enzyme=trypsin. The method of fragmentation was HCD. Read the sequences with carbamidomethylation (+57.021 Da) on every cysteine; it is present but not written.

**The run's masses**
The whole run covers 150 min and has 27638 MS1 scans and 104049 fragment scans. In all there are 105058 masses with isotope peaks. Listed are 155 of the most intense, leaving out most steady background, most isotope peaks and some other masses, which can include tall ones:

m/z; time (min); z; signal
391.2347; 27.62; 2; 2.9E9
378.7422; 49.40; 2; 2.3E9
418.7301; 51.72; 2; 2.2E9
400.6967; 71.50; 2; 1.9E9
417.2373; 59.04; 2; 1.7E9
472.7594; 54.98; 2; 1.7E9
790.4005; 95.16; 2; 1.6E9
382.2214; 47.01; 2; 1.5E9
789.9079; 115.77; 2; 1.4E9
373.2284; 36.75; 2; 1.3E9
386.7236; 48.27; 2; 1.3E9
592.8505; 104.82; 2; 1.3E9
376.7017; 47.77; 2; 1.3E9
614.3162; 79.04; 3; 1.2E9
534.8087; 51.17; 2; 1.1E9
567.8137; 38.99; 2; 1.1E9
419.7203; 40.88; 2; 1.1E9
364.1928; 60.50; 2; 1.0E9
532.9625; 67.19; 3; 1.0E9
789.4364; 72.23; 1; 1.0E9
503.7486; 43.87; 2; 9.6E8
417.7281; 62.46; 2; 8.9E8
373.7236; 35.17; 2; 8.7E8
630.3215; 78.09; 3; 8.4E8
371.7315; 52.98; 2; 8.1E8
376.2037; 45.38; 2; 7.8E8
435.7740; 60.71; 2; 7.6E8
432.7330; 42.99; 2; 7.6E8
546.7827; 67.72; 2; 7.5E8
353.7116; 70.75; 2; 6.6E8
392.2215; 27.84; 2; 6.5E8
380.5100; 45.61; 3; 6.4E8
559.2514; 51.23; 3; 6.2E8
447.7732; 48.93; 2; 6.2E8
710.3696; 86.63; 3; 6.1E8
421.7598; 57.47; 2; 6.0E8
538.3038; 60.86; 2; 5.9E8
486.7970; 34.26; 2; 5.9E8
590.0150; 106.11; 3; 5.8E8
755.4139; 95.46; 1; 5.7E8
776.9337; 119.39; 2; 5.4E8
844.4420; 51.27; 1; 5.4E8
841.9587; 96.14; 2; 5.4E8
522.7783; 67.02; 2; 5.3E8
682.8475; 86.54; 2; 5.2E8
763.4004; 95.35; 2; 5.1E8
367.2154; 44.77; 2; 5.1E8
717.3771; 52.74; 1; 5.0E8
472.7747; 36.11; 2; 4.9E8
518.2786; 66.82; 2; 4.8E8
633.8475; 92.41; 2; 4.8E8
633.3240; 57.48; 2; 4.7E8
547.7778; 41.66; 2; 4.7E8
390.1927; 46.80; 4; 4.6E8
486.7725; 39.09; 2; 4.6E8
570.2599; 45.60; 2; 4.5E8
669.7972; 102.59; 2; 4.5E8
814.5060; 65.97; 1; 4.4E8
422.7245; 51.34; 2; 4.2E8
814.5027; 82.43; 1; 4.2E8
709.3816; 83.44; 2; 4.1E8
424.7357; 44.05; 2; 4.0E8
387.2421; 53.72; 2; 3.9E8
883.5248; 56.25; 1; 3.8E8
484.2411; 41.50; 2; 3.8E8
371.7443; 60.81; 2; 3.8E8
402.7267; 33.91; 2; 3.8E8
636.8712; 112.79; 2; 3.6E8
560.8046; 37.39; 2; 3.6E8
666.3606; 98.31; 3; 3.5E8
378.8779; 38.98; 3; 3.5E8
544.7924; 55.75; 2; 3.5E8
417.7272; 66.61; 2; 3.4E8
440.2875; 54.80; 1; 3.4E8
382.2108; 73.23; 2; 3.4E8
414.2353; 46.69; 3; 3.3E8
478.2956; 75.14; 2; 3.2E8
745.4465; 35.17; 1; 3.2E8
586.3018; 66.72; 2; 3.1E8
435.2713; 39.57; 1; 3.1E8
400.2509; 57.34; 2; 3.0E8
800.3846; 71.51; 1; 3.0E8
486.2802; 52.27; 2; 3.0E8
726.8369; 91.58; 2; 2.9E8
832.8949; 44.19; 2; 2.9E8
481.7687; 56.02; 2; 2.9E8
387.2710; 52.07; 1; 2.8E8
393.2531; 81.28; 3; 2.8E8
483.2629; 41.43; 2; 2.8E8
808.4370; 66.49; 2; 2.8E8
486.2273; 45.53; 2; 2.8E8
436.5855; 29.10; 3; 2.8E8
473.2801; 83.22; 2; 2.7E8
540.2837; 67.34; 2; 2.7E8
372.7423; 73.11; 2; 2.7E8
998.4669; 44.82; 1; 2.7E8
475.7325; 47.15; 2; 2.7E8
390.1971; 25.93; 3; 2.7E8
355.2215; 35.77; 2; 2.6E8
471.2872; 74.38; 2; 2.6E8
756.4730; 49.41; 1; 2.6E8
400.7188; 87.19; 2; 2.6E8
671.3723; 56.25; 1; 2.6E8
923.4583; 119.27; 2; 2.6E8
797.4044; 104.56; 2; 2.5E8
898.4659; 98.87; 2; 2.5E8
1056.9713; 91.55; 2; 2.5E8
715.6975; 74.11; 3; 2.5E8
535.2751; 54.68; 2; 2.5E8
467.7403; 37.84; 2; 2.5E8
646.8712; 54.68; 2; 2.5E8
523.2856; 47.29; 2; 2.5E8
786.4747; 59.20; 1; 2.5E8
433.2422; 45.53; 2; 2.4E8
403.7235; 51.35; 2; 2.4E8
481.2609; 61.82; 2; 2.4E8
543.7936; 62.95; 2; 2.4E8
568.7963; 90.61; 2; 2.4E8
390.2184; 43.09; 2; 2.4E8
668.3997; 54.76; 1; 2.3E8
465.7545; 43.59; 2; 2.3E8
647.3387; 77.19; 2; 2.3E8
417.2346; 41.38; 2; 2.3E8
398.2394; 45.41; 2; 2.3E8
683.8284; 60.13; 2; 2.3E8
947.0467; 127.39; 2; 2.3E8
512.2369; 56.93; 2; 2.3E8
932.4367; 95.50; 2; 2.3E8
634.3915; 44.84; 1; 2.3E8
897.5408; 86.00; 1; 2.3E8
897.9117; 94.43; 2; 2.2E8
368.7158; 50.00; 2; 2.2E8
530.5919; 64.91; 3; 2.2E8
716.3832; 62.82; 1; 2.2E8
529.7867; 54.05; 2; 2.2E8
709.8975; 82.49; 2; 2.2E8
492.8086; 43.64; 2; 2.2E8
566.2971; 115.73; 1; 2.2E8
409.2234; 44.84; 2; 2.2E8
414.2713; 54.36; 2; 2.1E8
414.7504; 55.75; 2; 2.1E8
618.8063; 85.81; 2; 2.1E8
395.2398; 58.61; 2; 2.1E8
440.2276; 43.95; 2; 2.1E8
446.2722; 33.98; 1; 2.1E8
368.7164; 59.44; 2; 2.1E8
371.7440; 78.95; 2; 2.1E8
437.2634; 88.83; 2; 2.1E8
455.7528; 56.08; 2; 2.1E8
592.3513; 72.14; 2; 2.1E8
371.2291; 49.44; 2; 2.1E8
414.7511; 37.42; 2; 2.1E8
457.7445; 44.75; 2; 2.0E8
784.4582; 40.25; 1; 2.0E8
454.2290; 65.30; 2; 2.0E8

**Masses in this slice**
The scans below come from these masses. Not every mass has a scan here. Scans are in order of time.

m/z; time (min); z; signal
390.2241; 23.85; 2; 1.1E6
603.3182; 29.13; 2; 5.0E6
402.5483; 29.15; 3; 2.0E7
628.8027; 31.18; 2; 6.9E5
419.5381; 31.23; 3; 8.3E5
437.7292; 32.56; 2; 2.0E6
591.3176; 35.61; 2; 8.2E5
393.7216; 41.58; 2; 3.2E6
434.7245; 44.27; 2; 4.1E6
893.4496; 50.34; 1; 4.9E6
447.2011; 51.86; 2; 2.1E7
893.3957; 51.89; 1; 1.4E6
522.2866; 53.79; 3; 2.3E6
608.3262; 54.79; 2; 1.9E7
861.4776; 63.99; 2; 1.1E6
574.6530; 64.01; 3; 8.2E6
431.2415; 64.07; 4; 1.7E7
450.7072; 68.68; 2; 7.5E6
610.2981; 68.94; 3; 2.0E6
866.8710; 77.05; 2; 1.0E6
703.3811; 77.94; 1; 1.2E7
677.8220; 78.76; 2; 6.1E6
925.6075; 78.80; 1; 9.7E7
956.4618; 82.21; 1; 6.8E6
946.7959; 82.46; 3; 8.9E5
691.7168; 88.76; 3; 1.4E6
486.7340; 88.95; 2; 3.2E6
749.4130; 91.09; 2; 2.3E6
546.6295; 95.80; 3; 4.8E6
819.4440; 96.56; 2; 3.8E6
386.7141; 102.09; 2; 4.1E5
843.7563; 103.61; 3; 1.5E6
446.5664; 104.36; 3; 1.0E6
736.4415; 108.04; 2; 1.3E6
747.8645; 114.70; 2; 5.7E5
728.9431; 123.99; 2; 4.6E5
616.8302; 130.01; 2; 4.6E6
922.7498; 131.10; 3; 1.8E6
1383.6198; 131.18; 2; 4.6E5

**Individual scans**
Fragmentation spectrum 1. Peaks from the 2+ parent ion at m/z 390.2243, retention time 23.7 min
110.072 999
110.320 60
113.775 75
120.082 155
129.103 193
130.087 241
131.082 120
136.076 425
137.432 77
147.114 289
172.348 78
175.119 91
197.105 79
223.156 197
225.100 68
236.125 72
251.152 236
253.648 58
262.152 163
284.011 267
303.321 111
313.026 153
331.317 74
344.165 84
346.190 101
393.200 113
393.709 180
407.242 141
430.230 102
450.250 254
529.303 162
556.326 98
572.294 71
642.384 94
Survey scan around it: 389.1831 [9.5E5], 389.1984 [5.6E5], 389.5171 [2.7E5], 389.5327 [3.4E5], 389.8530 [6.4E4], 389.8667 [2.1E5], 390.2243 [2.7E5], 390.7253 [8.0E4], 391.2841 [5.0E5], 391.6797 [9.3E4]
Labelled peaks: 147.11 is y1 | 430.23 is y4 | 529.30 is y5 | 642.38 is y6 | 251.15 is b2 | 407.24 is b4 | 129.10 is y1-H2O | 130.09 is y1-NH3 | 223.16 is a2 | 110.07 is H immonium
Candidate peptides:
1. HLVGPEK (confidence 98%)

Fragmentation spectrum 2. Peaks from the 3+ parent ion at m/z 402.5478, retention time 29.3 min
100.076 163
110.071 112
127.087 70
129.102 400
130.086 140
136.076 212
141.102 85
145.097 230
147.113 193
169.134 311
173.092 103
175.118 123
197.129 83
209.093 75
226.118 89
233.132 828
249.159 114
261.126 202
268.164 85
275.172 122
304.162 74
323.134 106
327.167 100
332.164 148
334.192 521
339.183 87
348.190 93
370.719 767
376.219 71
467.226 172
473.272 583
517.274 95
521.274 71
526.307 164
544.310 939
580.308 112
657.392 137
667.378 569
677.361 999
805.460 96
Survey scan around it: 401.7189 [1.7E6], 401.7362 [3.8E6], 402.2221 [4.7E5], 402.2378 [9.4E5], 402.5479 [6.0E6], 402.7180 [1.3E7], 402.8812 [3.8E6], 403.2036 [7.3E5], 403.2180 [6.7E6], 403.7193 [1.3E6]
Labelled peaks: 175.12 is y1 | 304.16 is y2 | 467.23 is y3 | 580.31 is y4 | 677.36 is y5 | 339.18 is y5 2+ | 805.46 is y6 | 517.27 is y8 2+ | 173.09 is b2 | 145.10 is a2 | 136.08 is Y immonium
Candidate peptides:
1. ATNNKPLYER (confidence 99%)

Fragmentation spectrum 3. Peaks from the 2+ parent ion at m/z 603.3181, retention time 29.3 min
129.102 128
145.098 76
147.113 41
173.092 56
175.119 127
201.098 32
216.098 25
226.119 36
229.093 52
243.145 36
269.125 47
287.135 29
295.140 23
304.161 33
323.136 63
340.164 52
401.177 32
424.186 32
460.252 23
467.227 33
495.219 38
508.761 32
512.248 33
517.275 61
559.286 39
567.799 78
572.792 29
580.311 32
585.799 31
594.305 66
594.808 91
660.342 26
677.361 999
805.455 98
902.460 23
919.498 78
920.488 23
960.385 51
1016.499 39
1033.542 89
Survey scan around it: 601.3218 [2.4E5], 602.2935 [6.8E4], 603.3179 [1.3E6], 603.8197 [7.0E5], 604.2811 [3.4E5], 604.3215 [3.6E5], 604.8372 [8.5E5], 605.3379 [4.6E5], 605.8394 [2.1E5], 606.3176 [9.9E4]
The same neutral mass as scan 2, at another charge and at about the same time. The peaks in common include scan 2's b2, y1, y2, y3, y4, y5, y6 and y8 2+.
Labelled peaks: 175.12 is y1 | 304.16 is y2 | 467.23 is y3 | 580.31 is y4 | 677.36 is y5 | 805.46 is y6 | 919.50 is y7 | 460.25 is y7 2+ | 1033.54 is y8 | 517.28 is y8 2+ | 567.80 is y9 2+ | 173.09 is b2 | 287.14 is b3 | 401.18 is b4 | 660.34 is y5-NH3 | 508.76 is y8-NH3 2+ | 559.29 is y9-NH3 2+ | 269.13 is b3-H2O | 512.25 is b5-NH3 | 145.10 is a2 | 594.31 is precursor-H2O 2+ | 594.81 is precursor-NH3 2+ | 201.10 is internal-NN-CO | 216.10 is internal-TN | 229.09 is internal-NN | 243.15 is internal-NK
Candidate peptides:
1. ATNNKPLYER (confidence 99%)

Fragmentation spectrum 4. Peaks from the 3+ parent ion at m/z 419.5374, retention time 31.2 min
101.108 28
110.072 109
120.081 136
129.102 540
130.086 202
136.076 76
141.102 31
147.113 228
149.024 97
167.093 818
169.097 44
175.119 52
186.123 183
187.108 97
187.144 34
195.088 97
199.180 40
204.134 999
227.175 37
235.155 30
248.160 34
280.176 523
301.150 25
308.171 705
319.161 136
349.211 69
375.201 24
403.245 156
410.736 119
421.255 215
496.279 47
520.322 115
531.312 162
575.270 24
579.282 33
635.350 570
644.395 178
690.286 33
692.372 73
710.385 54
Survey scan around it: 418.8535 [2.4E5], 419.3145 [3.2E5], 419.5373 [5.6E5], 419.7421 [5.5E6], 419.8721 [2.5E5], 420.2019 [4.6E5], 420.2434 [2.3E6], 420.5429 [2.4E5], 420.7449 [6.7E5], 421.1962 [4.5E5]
Labelled peaks: 147.11 is y1 | 248.16 is y2 | 349.21 is y3 | 496.28 is y4 | 575.27 is b5 | 690.29 is b6 | 129.10 is y1-H2O | 130.09 is y1-NH3 | 101.11 is a1 | 120.08 is F immonium
Candidate peptides:
1. KETTDDAFTTK (confidence 90%)

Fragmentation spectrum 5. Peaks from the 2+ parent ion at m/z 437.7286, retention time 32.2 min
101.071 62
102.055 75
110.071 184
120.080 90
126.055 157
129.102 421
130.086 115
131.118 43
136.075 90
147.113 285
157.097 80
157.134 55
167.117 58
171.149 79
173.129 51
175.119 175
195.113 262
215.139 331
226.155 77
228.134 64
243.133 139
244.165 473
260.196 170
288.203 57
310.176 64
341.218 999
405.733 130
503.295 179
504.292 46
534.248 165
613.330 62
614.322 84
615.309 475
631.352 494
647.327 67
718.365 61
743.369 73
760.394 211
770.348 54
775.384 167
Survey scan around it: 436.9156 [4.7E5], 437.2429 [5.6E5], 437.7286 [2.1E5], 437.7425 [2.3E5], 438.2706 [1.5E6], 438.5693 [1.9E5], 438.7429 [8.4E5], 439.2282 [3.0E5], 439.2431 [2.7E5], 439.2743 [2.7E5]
Labelled peaks: 175.12 is y1 | 534.25 is y4 | 647.33 is y5 | 718.37 is y6 | 775.38 is y7 | 157.10 is b2 | 228.13 is b3 | 341.22 is b4 | 129.10 is a2 | 101.07 is Q immonium
Candidate peptides:
1. VGALACQR (confidence 90%)

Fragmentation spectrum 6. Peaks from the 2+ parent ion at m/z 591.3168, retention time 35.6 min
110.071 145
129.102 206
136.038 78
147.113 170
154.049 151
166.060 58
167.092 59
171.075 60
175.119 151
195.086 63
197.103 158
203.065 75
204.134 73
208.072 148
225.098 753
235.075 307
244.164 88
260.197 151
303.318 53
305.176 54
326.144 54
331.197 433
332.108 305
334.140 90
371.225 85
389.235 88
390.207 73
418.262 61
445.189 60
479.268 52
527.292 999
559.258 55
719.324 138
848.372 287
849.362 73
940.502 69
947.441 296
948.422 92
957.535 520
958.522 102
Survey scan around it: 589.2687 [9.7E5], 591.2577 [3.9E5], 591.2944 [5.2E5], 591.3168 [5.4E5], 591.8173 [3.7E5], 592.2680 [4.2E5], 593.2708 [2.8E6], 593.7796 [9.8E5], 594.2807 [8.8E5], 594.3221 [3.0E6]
Labelled peaks: 147.11 is y1 | 204.13 is y2 | 305.18 is y3 | 418.26 is y4 | 957.54 is y9 | 479.27 is y9 2+ | 225.10 is b2 | 129.10 is y1-H2O | 940.50 is y9-NH3 | 197.10 is a2 | 326.14 is internal-PNN | 110.07 is H immonium
Candidate peptides:
1. SHPNNLTLTGK (confidence 99%)

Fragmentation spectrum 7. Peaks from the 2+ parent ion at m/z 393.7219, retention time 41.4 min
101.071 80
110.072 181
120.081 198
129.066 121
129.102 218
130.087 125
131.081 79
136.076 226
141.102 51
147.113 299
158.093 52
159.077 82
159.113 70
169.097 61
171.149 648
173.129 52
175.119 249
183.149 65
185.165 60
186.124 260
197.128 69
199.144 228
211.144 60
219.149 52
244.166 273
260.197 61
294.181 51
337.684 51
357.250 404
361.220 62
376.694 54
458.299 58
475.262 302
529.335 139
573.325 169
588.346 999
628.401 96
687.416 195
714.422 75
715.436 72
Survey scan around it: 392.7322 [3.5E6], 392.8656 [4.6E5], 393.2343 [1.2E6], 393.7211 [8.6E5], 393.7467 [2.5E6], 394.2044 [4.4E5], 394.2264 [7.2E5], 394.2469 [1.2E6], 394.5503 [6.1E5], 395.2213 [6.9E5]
Labelled peaks: 147.11 is y1 | 260.20 is y2 | 357.25 is y3 | 573.33 is y5 | 129.10 is y1-H2O | 130.09 is y1-NH3 | 186.12 is a2
Candidate peptides:
1. NVTDPIK (confidence 75%)
Probable second peptide in the scan: ASVATPLK, 2+, precursor 393.74. Ions: 159.08 is b2 | 458.30 is y4 | 529.34 is y5 | 628.40 is y6 | 715.44 is y7

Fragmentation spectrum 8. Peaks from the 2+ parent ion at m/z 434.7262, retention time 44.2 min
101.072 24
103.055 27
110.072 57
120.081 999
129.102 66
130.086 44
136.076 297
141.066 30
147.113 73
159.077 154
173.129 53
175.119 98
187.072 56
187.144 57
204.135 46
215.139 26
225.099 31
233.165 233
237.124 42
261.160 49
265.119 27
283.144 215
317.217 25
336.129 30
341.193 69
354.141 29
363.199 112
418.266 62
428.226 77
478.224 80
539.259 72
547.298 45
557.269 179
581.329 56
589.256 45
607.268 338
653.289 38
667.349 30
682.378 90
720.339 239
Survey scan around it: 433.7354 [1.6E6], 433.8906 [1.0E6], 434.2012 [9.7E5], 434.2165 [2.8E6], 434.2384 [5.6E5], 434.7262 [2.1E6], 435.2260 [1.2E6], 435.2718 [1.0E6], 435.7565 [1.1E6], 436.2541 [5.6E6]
Labelled peaks: 147.11 is y1 | 317.22 is y3 | 418.27 is y4 | 581.33 is y5 | 682.38 is y6 | 187.07 is b2 | 129.10 is y1-H2O | 130.09 is y1-NH3 | 159.08 is a2 | 136.08 is Y immonium
Candidate peptides:
1. DATYTGIK (confidence 99%)

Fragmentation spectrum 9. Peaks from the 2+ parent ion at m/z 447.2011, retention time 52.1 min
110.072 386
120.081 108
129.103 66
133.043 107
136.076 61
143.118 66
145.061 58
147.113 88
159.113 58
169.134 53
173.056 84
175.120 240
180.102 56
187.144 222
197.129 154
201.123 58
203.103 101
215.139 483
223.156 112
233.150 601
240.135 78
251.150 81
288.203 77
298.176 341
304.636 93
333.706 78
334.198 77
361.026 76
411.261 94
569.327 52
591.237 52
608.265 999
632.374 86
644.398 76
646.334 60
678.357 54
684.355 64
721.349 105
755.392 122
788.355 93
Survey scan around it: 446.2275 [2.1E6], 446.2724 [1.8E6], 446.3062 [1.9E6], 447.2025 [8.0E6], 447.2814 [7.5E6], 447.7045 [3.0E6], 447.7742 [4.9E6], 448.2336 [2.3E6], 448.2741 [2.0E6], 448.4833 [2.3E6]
Labelled peaks: 175.12 is y1 | 288.20 is y2 | 608.27 is y4 | 304.64 is y4 2+ | 721.35 is y5 | 173.06 is b2 | 591.24 is y4-NH3 | 145.06 is a2 | 133.04 is C(cam) immonium
Candidate peptides:
1. DGLCCIR (confidence 95%)

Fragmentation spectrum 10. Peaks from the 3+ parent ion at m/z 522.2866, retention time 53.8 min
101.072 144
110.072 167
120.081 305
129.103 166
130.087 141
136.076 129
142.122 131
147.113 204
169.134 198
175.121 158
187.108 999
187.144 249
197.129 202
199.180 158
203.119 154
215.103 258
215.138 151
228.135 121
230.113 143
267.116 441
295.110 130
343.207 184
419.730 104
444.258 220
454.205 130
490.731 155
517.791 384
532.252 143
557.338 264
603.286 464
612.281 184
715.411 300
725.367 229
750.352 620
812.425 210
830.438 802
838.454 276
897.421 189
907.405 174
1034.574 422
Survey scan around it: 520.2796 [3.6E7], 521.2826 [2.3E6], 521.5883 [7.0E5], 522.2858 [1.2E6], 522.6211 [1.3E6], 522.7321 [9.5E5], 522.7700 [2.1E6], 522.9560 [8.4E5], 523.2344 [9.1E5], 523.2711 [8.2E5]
Labelled peaks: 175.12 is y1 | 612.28 is y5 | 725.37 is y6 | 838.45 is y7 | 419.73 is y7 2+ | 1034.57 is y9 | 517.79 is y9 2+ | 215.14 is b2 | 197.13 is b2-H2O | 187.14 is a2 | 101.07 is Q immonium | 110.07 is H immonium
Candidate peptides:
1. ITQSTPVLLNHGER (confidence 90%)

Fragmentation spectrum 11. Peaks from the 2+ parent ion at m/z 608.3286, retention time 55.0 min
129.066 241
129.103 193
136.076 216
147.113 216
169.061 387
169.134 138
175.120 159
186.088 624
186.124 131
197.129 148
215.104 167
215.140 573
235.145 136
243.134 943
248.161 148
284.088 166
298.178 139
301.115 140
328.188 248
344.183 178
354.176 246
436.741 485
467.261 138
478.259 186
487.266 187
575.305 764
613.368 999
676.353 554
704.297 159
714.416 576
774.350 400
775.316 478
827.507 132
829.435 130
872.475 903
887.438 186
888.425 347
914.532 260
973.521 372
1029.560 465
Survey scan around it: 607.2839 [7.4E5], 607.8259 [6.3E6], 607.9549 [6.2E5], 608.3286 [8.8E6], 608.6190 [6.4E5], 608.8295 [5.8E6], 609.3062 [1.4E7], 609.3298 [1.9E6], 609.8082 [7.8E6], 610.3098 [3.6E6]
Labelled peaks: 147.11 is y1 | 248.16 is y2 | 575.31 is y5 | 676.35 is y6 | 872.48 is y8 | 436.74 is y8 2+ | 973.52 is y9 | 487.27 is y9 2+ | 243.13 is b2 | 344.18 is b3 | 129.10 is y1-H2O | 215.14 is a2 | 169.13 is internal-PV-CO | 197.13 is internal-PV | 298.18 is internal-TPV
Candidate peptides:
1. IETPVTPTETK (confidence 99%)

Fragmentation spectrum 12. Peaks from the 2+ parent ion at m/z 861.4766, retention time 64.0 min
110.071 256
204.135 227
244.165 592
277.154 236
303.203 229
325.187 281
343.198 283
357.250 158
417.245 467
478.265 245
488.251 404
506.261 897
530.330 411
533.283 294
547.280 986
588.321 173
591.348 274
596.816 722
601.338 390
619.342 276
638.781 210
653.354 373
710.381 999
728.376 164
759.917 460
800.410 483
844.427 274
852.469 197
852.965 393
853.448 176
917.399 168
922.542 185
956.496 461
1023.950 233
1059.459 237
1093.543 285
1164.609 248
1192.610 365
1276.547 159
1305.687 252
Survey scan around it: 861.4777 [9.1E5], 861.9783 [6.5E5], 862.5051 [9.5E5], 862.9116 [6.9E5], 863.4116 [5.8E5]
Labelled peaks: 204.14 is y2 | 303.20 is y3 | 417.25 is y4 | 530.33 is y5 | 922.54 is y9 | 588.32 is b5 | 800.41 is b7 | 956.50 is b9 | 1093.54 is b10 | 547.28 is b10 2+ | 1192.61 is b11 | 596.82 is b11 2+ | 1305.69 is b12 | 653.35 is b12 2+ | 710.38 is b13 2+ | 759.92 is b14 2+ | 852.47 is precursor-H2O 2+ | 852.97 is precursor-NH3 2+ | 110.07 is H immonium
Candidate peptides:
1. VFNARPDGVHVINVGK (confidence 99%)

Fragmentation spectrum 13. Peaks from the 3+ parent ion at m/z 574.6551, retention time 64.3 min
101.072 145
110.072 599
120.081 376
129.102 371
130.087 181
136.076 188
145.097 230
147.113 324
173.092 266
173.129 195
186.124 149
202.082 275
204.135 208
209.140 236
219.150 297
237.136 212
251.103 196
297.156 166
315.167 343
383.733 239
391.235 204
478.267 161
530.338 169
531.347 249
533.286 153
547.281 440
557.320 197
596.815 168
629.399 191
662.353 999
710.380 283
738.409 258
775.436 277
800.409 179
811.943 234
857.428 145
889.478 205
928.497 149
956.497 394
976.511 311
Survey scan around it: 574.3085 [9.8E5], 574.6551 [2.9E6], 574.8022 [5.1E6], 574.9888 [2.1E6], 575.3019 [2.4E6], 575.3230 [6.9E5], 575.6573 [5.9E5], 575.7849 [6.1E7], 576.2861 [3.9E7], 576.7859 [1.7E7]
The same neutral mass as scan 12, at another charge and at about the same time. The peaks in common include scan 12's b7, b9, b10 2+, b11 2+, b13 2+ and y2.
Labelled peaks: 147.11 is y1 | 204.14 is y2 | 629.40 is y6 | 383.73 is y7 2+ | 738.41 is y14 2+ | 811.94 is y15 2+ | 800.41 is b7 | 857.43 is b8 | 956.50 is b9 | 547.28 is b10 2+ | 596.82 is b11 2+ | 710.38 is b13 2+ | 129.10 is y1-H2O | 130.09 is y1-NH3 | 186.12 is y2-H2O | 219.15 is a2 | 928.50 is a9 | 209.14 is internal-VH-CO | 237.14 is internal-VH | 110.07 is H immonium | 120.08 is F immonium
Candidate peptides:
1. VFNARPDGVHVINVGK (confidence 99%)

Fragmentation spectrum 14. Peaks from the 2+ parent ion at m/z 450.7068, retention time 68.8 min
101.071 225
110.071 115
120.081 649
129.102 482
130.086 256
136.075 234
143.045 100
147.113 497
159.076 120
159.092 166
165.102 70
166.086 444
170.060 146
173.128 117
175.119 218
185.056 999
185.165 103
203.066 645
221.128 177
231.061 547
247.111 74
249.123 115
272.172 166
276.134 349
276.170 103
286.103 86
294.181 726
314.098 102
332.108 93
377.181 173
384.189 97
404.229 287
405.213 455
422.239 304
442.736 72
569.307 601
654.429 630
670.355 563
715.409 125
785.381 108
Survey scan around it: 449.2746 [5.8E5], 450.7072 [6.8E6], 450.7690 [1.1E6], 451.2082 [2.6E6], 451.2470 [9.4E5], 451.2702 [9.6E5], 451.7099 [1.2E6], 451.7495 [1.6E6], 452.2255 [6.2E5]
Labelled peaks: 147.11 is y1 | 294.18 is y2 | 422.24 is y3 | 569.31 is y4 | 670.36 is y5 | 785.38 is y6 | 231.06 is b2 | 332.11 is b3 | 129.10 is y1-H2O | 130.09 is y1-NH3 | 276.17 is y2-H2O | 404.23 is y3-H2O | 405.21 is y3-NH3 | 384.19 is y6-H2O 2+ | 314.10 is b3-H2O | 203.07 is a2 | 221.13 is internal-TF-CO | 249.12 is internal-TF | 276.13 is internal-FQ | 377.18 is internal-TFQ | 101.07 is Q immonium | 120.08 is F immonium
Candidate peptides:
1. DDTFQFK (confidence 99%)

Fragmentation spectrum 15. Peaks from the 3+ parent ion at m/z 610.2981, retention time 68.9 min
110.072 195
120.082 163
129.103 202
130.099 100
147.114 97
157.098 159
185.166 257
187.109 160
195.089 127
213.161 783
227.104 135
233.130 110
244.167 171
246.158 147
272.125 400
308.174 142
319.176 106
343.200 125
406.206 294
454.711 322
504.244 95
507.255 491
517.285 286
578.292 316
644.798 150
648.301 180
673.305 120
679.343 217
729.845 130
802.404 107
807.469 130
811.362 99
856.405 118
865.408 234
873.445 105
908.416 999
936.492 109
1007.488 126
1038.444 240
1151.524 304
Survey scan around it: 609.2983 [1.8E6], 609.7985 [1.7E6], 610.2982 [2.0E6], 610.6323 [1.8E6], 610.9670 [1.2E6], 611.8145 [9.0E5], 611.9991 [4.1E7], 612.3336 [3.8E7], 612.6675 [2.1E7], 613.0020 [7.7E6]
Labelled peaks: 319.18 is y3 | 406.21 is y4 | 507.26 is y5 | 578.29 is y6 | 679.34 is y7 | 1038.44 is y10 | 1151.52 is y11 | 644.80 is y12 2+ | 673.31 is y13 2+ | 729.85 is y14 2+ | 865.41 is y17 2+ | 157.10 is b2 | 272.13 is b3 | 856.41 is y17-H2O 2+ | 129.10 is a2 | 185.17 is internal-VL-CO | 195.09 is internal-GH | 213.16 is internal-VL | 308.17 is internal-LGH | 110.07 is H immonium
Candidate peptides:
1. VGDVLGHLDEDTATSSGR (confidence 99%)

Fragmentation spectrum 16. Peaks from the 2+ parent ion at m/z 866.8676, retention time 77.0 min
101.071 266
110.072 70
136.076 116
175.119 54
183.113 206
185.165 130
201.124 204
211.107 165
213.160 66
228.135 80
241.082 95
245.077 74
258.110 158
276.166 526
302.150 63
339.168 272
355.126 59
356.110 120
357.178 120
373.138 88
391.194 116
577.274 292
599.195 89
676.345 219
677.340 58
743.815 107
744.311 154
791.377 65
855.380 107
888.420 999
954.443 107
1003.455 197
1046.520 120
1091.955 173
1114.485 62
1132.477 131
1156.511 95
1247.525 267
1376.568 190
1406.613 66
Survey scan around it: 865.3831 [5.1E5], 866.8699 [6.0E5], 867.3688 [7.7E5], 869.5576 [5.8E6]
Labelled peaks: 175.12 is y1 | 276.17 is y2 | 391.19 is y3 | 577.27 is y4 | 676.35 is y5 | 791.38 is y6 | 888.42 is y7 | 1003.46 is y8 | 1132.48 is y9 | 1247.53 is y10 | 1376.57 is y11 | 357.18 is b3 | 1114.49 is y9-H2O | 743.82 is y12-H2O 2+ | 744.31 is y12-NH3 2+ | 211.11 is b2-H2O | 339.17 is b3-H2O | 201.12 is a2 | 228.14 is internal-VQ | 245.08 is internal-ED | 258.11 is internal-QE | 355.13 is internal-QED-H2O | 373.14 is internal-QED | 101.07 is Q immonium
Candidate peptides:
1. EVQEDEDPDVWDTR (confidence 99%)

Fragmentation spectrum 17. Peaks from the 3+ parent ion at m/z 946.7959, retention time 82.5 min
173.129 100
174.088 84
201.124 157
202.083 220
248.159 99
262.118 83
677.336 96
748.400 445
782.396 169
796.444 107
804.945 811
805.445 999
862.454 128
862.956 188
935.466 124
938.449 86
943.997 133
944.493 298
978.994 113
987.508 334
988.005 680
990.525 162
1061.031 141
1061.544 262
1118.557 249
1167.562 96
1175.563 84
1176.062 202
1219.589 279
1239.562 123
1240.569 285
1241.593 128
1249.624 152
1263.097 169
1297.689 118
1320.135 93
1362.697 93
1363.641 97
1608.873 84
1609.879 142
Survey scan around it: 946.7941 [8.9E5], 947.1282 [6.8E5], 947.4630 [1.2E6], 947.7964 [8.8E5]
Labelled peaks: 248.16 is y2 | 748.40 is y6 | 990.53 is y8 | 1297.69 is y11 | 1608.87 is y14 | 804.95 is y14 2+ | 862.45 is y15 2+ | 944.00 is y16 2+ | 987.51 is y17 2+ | 1061.03 is y18 2+ | 1175.56 is y20 2+ | 201.12 is b2 | 796.44 is y14-NH3 2+ | 935.47 is y16-NH3 2+ | 978.99 is y17-NH3 2+ | 173.13 is a2 | 805.45 is y14 2+ isotope | 862.96 is y15 2+ isotope | 944.49 is y16 2+ isotope | 988.01 is y17 2+ isotope | 1176.06 is y20 2+ isotope | 1609.88 is y14 isotope
Candidate peptides:
1. LSNSSDNFSYDPLTGHINKPQFQTK (confidence 90%)

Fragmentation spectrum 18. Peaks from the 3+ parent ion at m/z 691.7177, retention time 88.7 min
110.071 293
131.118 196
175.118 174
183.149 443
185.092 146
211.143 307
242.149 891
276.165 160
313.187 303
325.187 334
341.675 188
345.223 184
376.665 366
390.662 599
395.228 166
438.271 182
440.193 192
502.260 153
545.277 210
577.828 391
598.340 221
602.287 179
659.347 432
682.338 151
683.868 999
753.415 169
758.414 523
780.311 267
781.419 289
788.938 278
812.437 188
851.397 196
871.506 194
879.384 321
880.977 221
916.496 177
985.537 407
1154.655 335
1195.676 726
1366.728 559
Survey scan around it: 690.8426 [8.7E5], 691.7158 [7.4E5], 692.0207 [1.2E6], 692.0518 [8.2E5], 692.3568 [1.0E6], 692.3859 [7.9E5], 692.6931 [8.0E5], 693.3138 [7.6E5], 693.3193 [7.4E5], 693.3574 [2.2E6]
Labelled peaks: 175.12 is y1 | 276.17 is y2 | 502.26 is y4 | 1154.66 is y10 | 577.83 is y10 2+ | 1366.73 is y12 | 683.87 is y12 2+ | 788.94 is y14 2+ | 880.98 is y16 2+ | 916.50 is y17 2+ | 242.15 is b2 | 313.19 is b3 | 395.23 is internal-PSPI | 438.27 is internal-PLQV
Candidate peptides:
1. LQAPSPIPDPLQVSKPETR (confidence 90%)

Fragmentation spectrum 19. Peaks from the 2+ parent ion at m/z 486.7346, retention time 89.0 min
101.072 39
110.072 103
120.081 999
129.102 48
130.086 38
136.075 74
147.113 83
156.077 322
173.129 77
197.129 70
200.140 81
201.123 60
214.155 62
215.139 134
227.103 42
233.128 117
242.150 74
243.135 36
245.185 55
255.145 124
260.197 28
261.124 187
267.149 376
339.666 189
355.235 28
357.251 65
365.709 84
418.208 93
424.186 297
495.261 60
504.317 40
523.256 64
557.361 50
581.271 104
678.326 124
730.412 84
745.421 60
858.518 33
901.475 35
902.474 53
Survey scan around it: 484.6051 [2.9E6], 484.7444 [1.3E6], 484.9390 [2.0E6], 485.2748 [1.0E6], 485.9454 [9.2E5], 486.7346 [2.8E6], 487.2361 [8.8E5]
Labelled peaks: 156.08 is y1 | 255.15 is y2 | 418.21 is y3 | 581.27 is y4 | 678.33 is y5 | 339.67 is y5 2+ | 267.15 is a2 | 233.13 is internal-PY-CO | 261.12 is internal-PY | 424.19 is internal-PYY | 523.26 is internal-PYYV | 110.07 is H immonium | 120.08 is F immonium | 136.08 is Y immonium
Candidate peptides:
1. FFPYYVH (confidence 99%)

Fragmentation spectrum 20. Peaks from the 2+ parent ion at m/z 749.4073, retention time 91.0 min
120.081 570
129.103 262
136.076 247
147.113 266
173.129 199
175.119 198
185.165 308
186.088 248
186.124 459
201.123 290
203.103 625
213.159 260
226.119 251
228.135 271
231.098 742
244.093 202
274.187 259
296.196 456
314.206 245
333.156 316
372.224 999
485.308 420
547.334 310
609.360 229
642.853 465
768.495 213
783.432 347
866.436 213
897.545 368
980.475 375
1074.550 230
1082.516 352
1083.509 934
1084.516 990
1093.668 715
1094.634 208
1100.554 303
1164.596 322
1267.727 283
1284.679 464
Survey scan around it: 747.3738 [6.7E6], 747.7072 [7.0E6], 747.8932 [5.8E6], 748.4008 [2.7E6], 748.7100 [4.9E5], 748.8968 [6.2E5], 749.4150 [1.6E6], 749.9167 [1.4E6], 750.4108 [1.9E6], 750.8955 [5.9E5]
Labelled peaks: 147.11 is y1 | 372.22 is y3 | 485.31 is y4 | 768.50 is y7 | 897.55 is y8 | 1093.67 is y10 | 547.33 is y10 2+ | 1267.73 is y12 | 231.10 is b2 | 129.10 is y1-H2O | 203.10 is a2 | 609.36 is internal-PVEALV
Candidate peptides:
1. TESSPVEALVLPQK (confidence 99%)

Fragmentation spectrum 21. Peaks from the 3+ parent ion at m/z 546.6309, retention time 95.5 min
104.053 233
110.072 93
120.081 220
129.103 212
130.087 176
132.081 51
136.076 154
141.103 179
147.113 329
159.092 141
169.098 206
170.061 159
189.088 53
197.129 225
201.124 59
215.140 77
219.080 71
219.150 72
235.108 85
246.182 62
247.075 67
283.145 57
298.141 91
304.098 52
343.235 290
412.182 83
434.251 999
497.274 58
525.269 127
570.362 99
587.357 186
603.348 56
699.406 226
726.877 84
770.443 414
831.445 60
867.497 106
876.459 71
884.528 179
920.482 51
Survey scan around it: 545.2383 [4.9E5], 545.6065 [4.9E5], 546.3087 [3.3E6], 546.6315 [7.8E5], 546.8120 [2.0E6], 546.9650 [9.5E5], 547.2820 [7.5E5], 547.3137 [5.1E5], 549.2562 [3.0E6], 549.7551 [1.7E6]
Labelled peaks: 147.11 is y1 | 246.18 is y2 | 197.13 is y3 2+ | 587.36 is y5 | 884.53 is y8 | 247.08 is b2 | 304.10 is b3 | 129.10 is y1-H2O | 130.09 is y1-NH3 | 770.44 is y7-NH3 | 867.50 is y8-NH3 | 434.25 is y8-NH3 2+ | 219.08 is a2 | 201.12 is internal-IS | 104.05 is M immonium | 110.07 is H immonium | 120.08 is F immonium
Candidate peptides:
1. MDGIISHPSIPPFVK (confidence 99%)

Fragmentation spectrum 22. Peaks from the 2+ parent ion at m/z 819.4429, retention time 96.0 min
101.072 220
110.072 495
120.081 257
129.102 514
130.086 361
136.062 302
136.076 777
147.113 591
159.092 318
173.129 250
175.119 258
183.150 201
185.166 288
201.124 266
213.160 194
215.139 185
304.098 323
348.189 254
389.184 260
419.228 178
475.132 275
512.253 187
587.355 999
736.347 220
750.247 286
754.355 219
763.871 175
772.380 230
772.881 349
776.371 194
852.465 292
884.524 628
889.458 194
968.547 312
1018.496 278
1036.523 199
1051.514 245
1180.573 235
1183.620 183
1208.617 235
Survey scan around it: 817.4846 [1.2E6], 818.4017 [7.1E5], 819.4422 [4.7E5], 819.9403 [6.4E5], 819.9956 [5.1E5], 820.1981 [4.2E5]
Same neutral mass as scan 21, at another charge. Recurring here: that scan's b3, y1, y5 and y8.
Labelled peaks: 147.11 is y1 | 587.36 is y5 | 884.52 is y8 | 304.10 is b3 | 754.36 is b7 | 1051.51 is b10 | 129.10 is y1-H2O | 130.09 is y1-NH3 | 512.25 is b5-H2O | 736.35 is b7-H2O | 110.07 is H immonium | 120.08 is F immonium
Candidate peptides:
1. MDGIISHPSIPPFVK (confidence 90%)

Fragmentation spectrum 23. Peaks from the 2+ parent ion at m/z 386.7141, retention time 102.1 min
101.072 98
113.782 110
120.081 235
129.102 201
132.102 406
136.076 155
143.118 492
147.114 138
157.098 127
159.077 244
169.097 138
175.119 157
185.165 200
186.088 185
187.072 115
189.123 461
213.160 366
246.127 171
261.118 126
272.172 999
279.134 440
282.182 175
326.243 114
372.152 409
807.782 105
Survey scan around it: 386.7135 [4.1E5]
Labelled peaks: -
Candidate peptides: unassigned

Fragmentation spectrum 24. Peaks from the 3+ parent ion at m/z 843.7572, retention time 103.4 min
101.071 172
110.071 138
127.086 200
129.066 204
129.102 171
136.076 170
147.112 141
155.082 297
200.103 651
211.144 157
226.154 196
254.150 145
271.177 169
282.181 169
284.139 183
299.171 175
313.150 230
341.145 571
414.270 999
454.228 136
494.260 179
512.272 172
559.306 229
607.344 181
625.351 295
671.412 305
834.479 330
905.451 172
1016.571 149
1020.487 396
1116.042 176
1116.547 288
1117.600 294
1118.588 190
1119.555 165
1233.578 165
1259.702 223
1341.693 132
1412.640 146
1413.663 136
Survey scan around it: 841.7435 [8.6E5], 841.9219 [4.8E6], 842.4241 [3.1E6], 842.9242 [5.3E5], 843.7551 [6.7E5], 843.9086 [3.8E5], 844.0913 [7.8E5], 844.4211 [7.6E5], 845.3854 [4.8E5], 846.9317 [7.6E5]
Labelled peaks: 147.11 is y1 | 414.27 is y4 | 671.41 is y7 | 834.48 is y8 | 1117.60 is y10 | 559.31 is y10 2+ | 1116.04 is y21 2+ | 129.07 is b2 | 200.10 is b3 | 299.17 is b4 | 1412.64 is b15 | 129.10 is y1-H2O | 101.07 is a2 | 271.18 is a4 | 127.09 is internal-PG-CO | 155.08 is internal-PG | 211.14 is internal-IP | 284.14 is internal-PW | 110.07 is H immonium | 136.08 is Y immonium | 1116.55 is y21 2+ isotope
Candidate peptides:
1. GAAVGVGAQHSQDFSPWYGSIPGLK (confidence 90%)

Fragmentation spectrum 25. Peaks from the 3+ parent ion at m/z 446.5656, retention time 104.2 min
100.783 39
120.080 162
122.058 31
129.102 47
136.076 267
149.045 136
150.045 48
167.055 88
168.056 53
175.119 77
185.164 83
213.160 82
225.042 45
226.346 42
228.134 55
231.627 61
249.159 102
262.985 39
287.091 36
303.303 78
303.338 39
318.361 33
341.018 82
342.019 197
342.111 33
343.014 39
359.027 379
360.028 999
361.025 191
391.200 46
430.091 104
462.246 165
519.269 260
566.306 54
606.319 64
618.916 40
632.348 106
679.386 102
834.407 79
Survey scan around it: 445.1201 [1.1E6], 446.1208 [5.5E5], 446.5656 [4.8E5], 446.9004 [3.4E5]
Labelled peaks: 175.12 is y1 | 462.25 is y3 | 231.63 is y3 2+ | 519.27 is y4 | 632.35 is y5 | 834.41 is y7 | 228.13 is b3 | 391.20 is b4 | 136.08 is Y immonium
Candidate peptides:
1. GGLYLSDIGPW[Trp->Kynurenin]R (confidence 90%)

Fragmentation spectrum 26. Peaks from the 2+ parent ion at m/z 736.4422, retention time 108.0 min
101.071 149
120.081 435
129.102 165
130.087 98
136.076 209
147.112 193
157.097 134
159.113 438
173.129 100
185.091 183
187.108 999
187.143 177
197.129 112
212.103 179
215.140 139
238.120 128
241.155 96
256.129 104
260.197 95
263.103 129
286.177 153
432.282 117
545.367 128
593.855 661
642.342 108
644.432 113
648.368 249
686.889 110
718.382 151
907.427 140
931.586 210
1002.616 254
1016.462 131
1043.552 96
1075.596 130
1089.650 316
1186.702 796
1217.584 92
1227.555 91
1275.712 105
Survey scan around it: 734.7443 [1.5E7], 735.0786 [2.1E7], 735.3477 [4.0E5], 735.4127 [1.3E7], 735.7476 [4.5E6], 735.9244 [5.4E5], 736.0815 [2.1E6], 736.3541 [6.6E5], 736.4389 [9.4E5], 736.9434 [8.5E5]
Labelled peaks: 147.11 is y1 | 260.20 is y2 | 432.28 is y4 | 545.37 is y5 | 644.43 is y6 | 931.59 is y9 | 1002.62 is y10 | 1089.65 is y11 | 1186.70 is y12 | 593.86 is y12 2+ | 187.11 is b2 | 286.18 is b3 | 129.10 is y1-H2O | 130.09 is y1-NH3 | 159.11 is a2 | 157.10 is internal-PS-CO | 185.09 is internal-PS | 187.14 is internal-IT-CO | 197.13 is internal-VP | 215.14 is internal-IT | 238.12 is internal-PSA-H2O | 256.13 is internal-PSA
Candidate peptides:
1. SVVPSASSLVITALK (confidence 99%)

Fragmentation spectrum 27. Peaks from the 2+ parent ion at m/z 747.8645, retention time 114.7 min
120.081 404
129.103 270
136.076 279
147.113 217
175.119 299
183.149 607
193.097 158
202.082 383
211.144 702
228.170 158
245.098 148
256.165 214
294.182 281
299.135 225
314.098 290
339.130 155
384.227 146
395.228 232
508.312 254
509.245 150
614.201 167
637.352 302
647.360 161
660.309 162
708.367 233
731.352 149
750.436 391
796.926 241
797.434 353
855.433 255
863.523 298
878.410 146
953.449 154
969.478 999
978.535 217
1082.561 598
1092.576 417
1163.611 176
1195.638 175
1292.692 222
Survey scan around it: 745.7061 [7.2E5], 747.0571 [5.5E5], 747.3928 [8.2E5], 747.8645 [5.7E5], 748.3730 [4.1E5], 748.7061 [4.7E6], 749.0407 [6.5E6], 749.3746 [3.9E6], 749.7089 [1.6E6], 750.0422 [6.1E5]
Labelled peaks: 147.11 is y1 | 294.18 is y2 | 395.23 is y3 | 508.31 is y4 | 637.35 is y5 | 750.44 is y6 | 863.52 is y7 | 978.54 is y8 | 1092.58 is y9 | 1163.61 is y10 | 129.10 is y1-H2O | 314.10 is b3-H2O | 614.20 is b6-H2O | 120.08 is F immonium
Candidate peptides:
1. EDSANDLLELTFK (confidence 90%)

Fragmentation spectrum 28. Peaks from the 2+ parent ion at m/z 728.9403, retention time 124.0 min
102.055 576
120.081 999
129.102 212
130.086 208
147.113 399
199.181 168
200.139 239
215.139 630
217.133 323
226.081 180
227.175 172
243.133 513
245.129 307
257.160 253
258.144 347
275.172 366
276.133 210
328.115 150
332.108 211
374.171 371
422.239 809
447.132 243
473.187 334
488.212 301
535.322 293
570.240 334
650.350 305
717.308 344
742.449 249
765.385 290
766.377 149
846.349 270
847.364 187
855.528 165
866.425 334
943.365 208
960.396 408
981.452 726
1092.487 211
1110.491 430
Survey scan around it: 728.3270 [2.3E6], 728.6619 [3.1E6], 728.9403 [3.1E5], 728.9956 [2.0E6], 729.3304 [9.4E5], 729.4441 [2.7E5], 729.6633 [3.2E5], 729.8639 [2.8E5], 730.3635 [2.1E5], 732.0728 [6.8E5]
Labelled peaks: 147.11 is y1 | 275.17 is y2 | 742.45 is y7 | 855.53 is y8 | 227.18 is b2 | 129.10 is y1-H2O | 130.09 is y1-NH3 | 257.16 is y2-H2O | 258.14 is y2-NH3 | 199.18 is a2 | 102.06 is E immonium | 120.08 is F immonium
Candidate peptides:
1. ILFEVLGPSILQK (confidence 90%)

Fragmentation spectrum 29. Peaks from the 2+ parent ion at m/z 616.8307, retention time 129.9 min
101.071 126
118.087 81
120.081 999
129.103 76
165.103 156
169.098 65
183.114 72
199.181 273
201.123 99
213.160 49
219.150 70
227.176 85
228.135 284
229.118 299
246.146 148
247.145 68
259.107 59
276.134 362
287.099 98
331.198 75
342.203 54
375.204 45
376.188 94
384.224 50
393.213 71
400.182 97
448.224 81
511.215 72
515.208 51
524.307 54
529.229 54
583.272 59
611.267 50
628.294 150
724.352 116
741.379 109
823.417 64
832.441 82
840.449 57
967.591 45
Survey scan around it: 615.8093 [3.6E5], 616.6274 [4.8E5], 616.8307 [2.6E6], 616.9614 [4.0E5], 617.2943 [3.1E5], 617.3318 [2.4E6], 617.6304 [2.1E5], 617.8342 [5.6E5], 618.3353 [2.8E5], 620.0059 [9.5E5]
Labelled peaks: 118.09 is y1 | 246.15 is y2 | 393.21 is y3 | 229.12 is b2 | 515.21 is b5 | 628.29 is b6 | 741.38 is b7 | 840.45 is b8 | 228.14 is y2-H2O | 375.20 is y3-H2O | 376.19 is y3-NH3 | 611.27 is b6-NH3 | 724.35 is b7-NH3 | 823.42 is b8-NH3 | 201.12 is a2 | 199.18 is internal-IL-CO | 213.16 is internal-LV | 219.15 is internal-VF-CO | 227.18 is internal-IL | 247.15 is internal-VF | 276.13 is internal-FQ | 287.10 is internal-DGN | 400.18 is internal-DGNI | 101.07 is Q immonium | 120.08 is F immonium
Candidate peptides:
1. VEDGNILVFQV (confidence 99%)

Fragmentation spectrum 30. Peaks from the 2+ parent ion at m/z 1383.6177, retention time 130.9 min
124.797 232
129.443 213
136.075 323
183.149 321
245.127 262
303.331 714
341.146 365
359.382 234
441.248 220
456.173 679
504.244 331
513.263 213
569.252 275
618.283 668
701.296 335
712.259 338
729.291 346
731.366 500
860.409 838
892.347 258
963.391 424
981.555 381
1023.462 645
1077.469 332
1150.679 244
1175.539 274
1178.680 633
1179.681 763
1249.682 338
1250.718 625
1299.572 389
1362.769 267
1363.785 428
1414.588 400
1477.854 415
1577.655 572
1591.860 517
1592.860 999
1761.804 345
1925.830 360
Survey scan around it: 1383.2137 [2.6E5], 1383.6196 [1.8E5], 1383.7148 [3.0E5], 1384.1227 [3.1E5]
Labelled peaks: 504.24 is y5 | 618.28 is y6 | 731.37 is y7 | 860.41 is y8 | 1023.46 is y9 | 1299.57 is y11 | 1414.59 is y12 | 1577.66 is y13 | 1761.80 is y15 | 569.25 is b5 | 729.29 is b6 | 712.26 is b6-NH3 | 183.15 is a2 | 341.15 is internal-PEN | 456.17 is internal-PEND | 136.08 is Y immonium
Candidate peptides:
1. LPENDCLYAIYDFEYEINGNEGK (confidence 98%)

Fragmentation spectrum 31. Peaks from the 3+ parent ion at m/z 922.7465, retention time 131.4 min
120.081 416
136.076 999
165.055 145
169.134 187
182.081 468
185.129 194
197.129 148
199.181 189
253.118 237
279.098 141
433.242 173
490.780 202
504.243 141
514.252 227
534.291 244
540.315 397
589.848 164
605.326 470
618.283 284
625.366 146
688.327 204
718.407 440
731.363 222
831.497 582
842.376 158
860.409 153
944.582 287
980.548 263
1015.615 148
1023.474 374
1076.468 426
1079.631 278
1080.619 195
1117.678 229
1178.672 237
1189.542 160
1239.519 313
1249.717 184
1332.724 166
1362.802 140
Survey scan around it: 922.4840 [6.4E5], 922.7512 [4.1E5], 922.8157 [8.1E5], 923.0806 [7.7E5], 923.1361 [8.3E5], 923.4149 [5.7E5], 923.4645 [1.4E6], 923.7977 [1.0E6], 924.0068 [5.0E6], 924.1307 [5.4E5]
Same neutral mass as scan 30, at another charge and at about the same time. Recurring here: scan 30's y5, y6, y7, y8 and y9.
Labelled peaks: 504.24 is y5 | 618.28 is y6 | 731.36 is y7 | 860.41 is y8 | 1023.47 is y9 | 842.38 is b7 | 1076.47 is b9 | 1189.54 is b10 | 120.08 is F immonium | 136.08 is Y immonium
Candidate peptides:
1. LPENDCLYAIYDFEYEINGNEGK (confidence 90%)

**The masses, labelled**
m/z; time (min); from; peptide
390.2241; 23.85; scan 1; HLVGPEK
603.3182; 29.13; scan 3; ATNNKPLYER
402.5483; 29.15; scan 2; ATNNKPLYER
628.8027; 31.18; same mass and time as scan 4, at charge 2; KETTDDAFTTK
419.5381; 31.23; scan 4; KETTDDAFTTK
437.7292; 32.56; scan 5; VGALACQR
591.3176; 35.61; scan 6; SHPNNLTLTGK
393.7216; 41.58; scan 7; NVTDPIK (uncertain)
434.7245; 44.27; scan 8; DATYTGIK
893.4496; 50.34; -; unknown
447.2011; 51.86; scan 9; DGLCCIR
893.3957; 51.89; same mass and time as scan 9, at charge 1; DGLCCIR
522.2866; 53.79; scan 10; ITQSTPVLLNHGER
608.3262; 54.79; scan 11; IETPVTPTETK
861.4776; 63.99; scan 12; VFNARPDGVHVINVGK
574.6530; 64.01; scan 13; VFNARPDGVHVINVGK
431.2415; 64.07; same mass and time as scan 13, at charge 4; VFNARPDGVHVINVGK
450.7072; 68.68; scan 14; DDTFQFK
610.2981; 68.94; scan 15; VGDVLGHLDEDTATSSGR
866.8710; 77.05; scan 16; EVQEDEDPDVWDTR
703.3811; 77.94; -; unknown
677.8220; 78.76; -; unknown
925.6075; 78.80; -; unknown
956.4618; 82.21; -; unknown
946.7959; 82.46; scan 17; LSNSSDNFSYDPLTGHINKPQFQTK
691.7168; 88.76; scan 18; LQAPSPIPDPLQVSKPETR
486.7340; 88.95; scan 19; FFPYYVH
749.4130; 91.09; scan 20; TESSPVEALVLPQK
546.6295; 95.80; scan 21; MDGIISHPSIPPFVK
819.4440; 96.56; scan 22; MDGIISHPSIPPFVK
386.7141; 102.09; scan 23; unknown
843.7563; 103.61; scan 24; GAAVGVGAQHSQDFSPWYGSIPGLK
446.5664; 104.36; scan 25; GGLYLSDIGPW[Trp->Kynurenin]R
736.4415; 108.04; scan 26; SVVPSASSLVITALK
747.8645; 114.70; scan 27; EDSANDLLELTFK
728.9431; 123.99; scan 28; ILFEVLGPSILQK
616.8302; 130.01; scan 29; VEDGNILVFQV
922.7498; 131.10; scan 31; LPENDCLYAIYDFEYEINGNEGK
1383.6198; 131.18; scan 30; LPENDCLYAIYDFEYEINGNEGK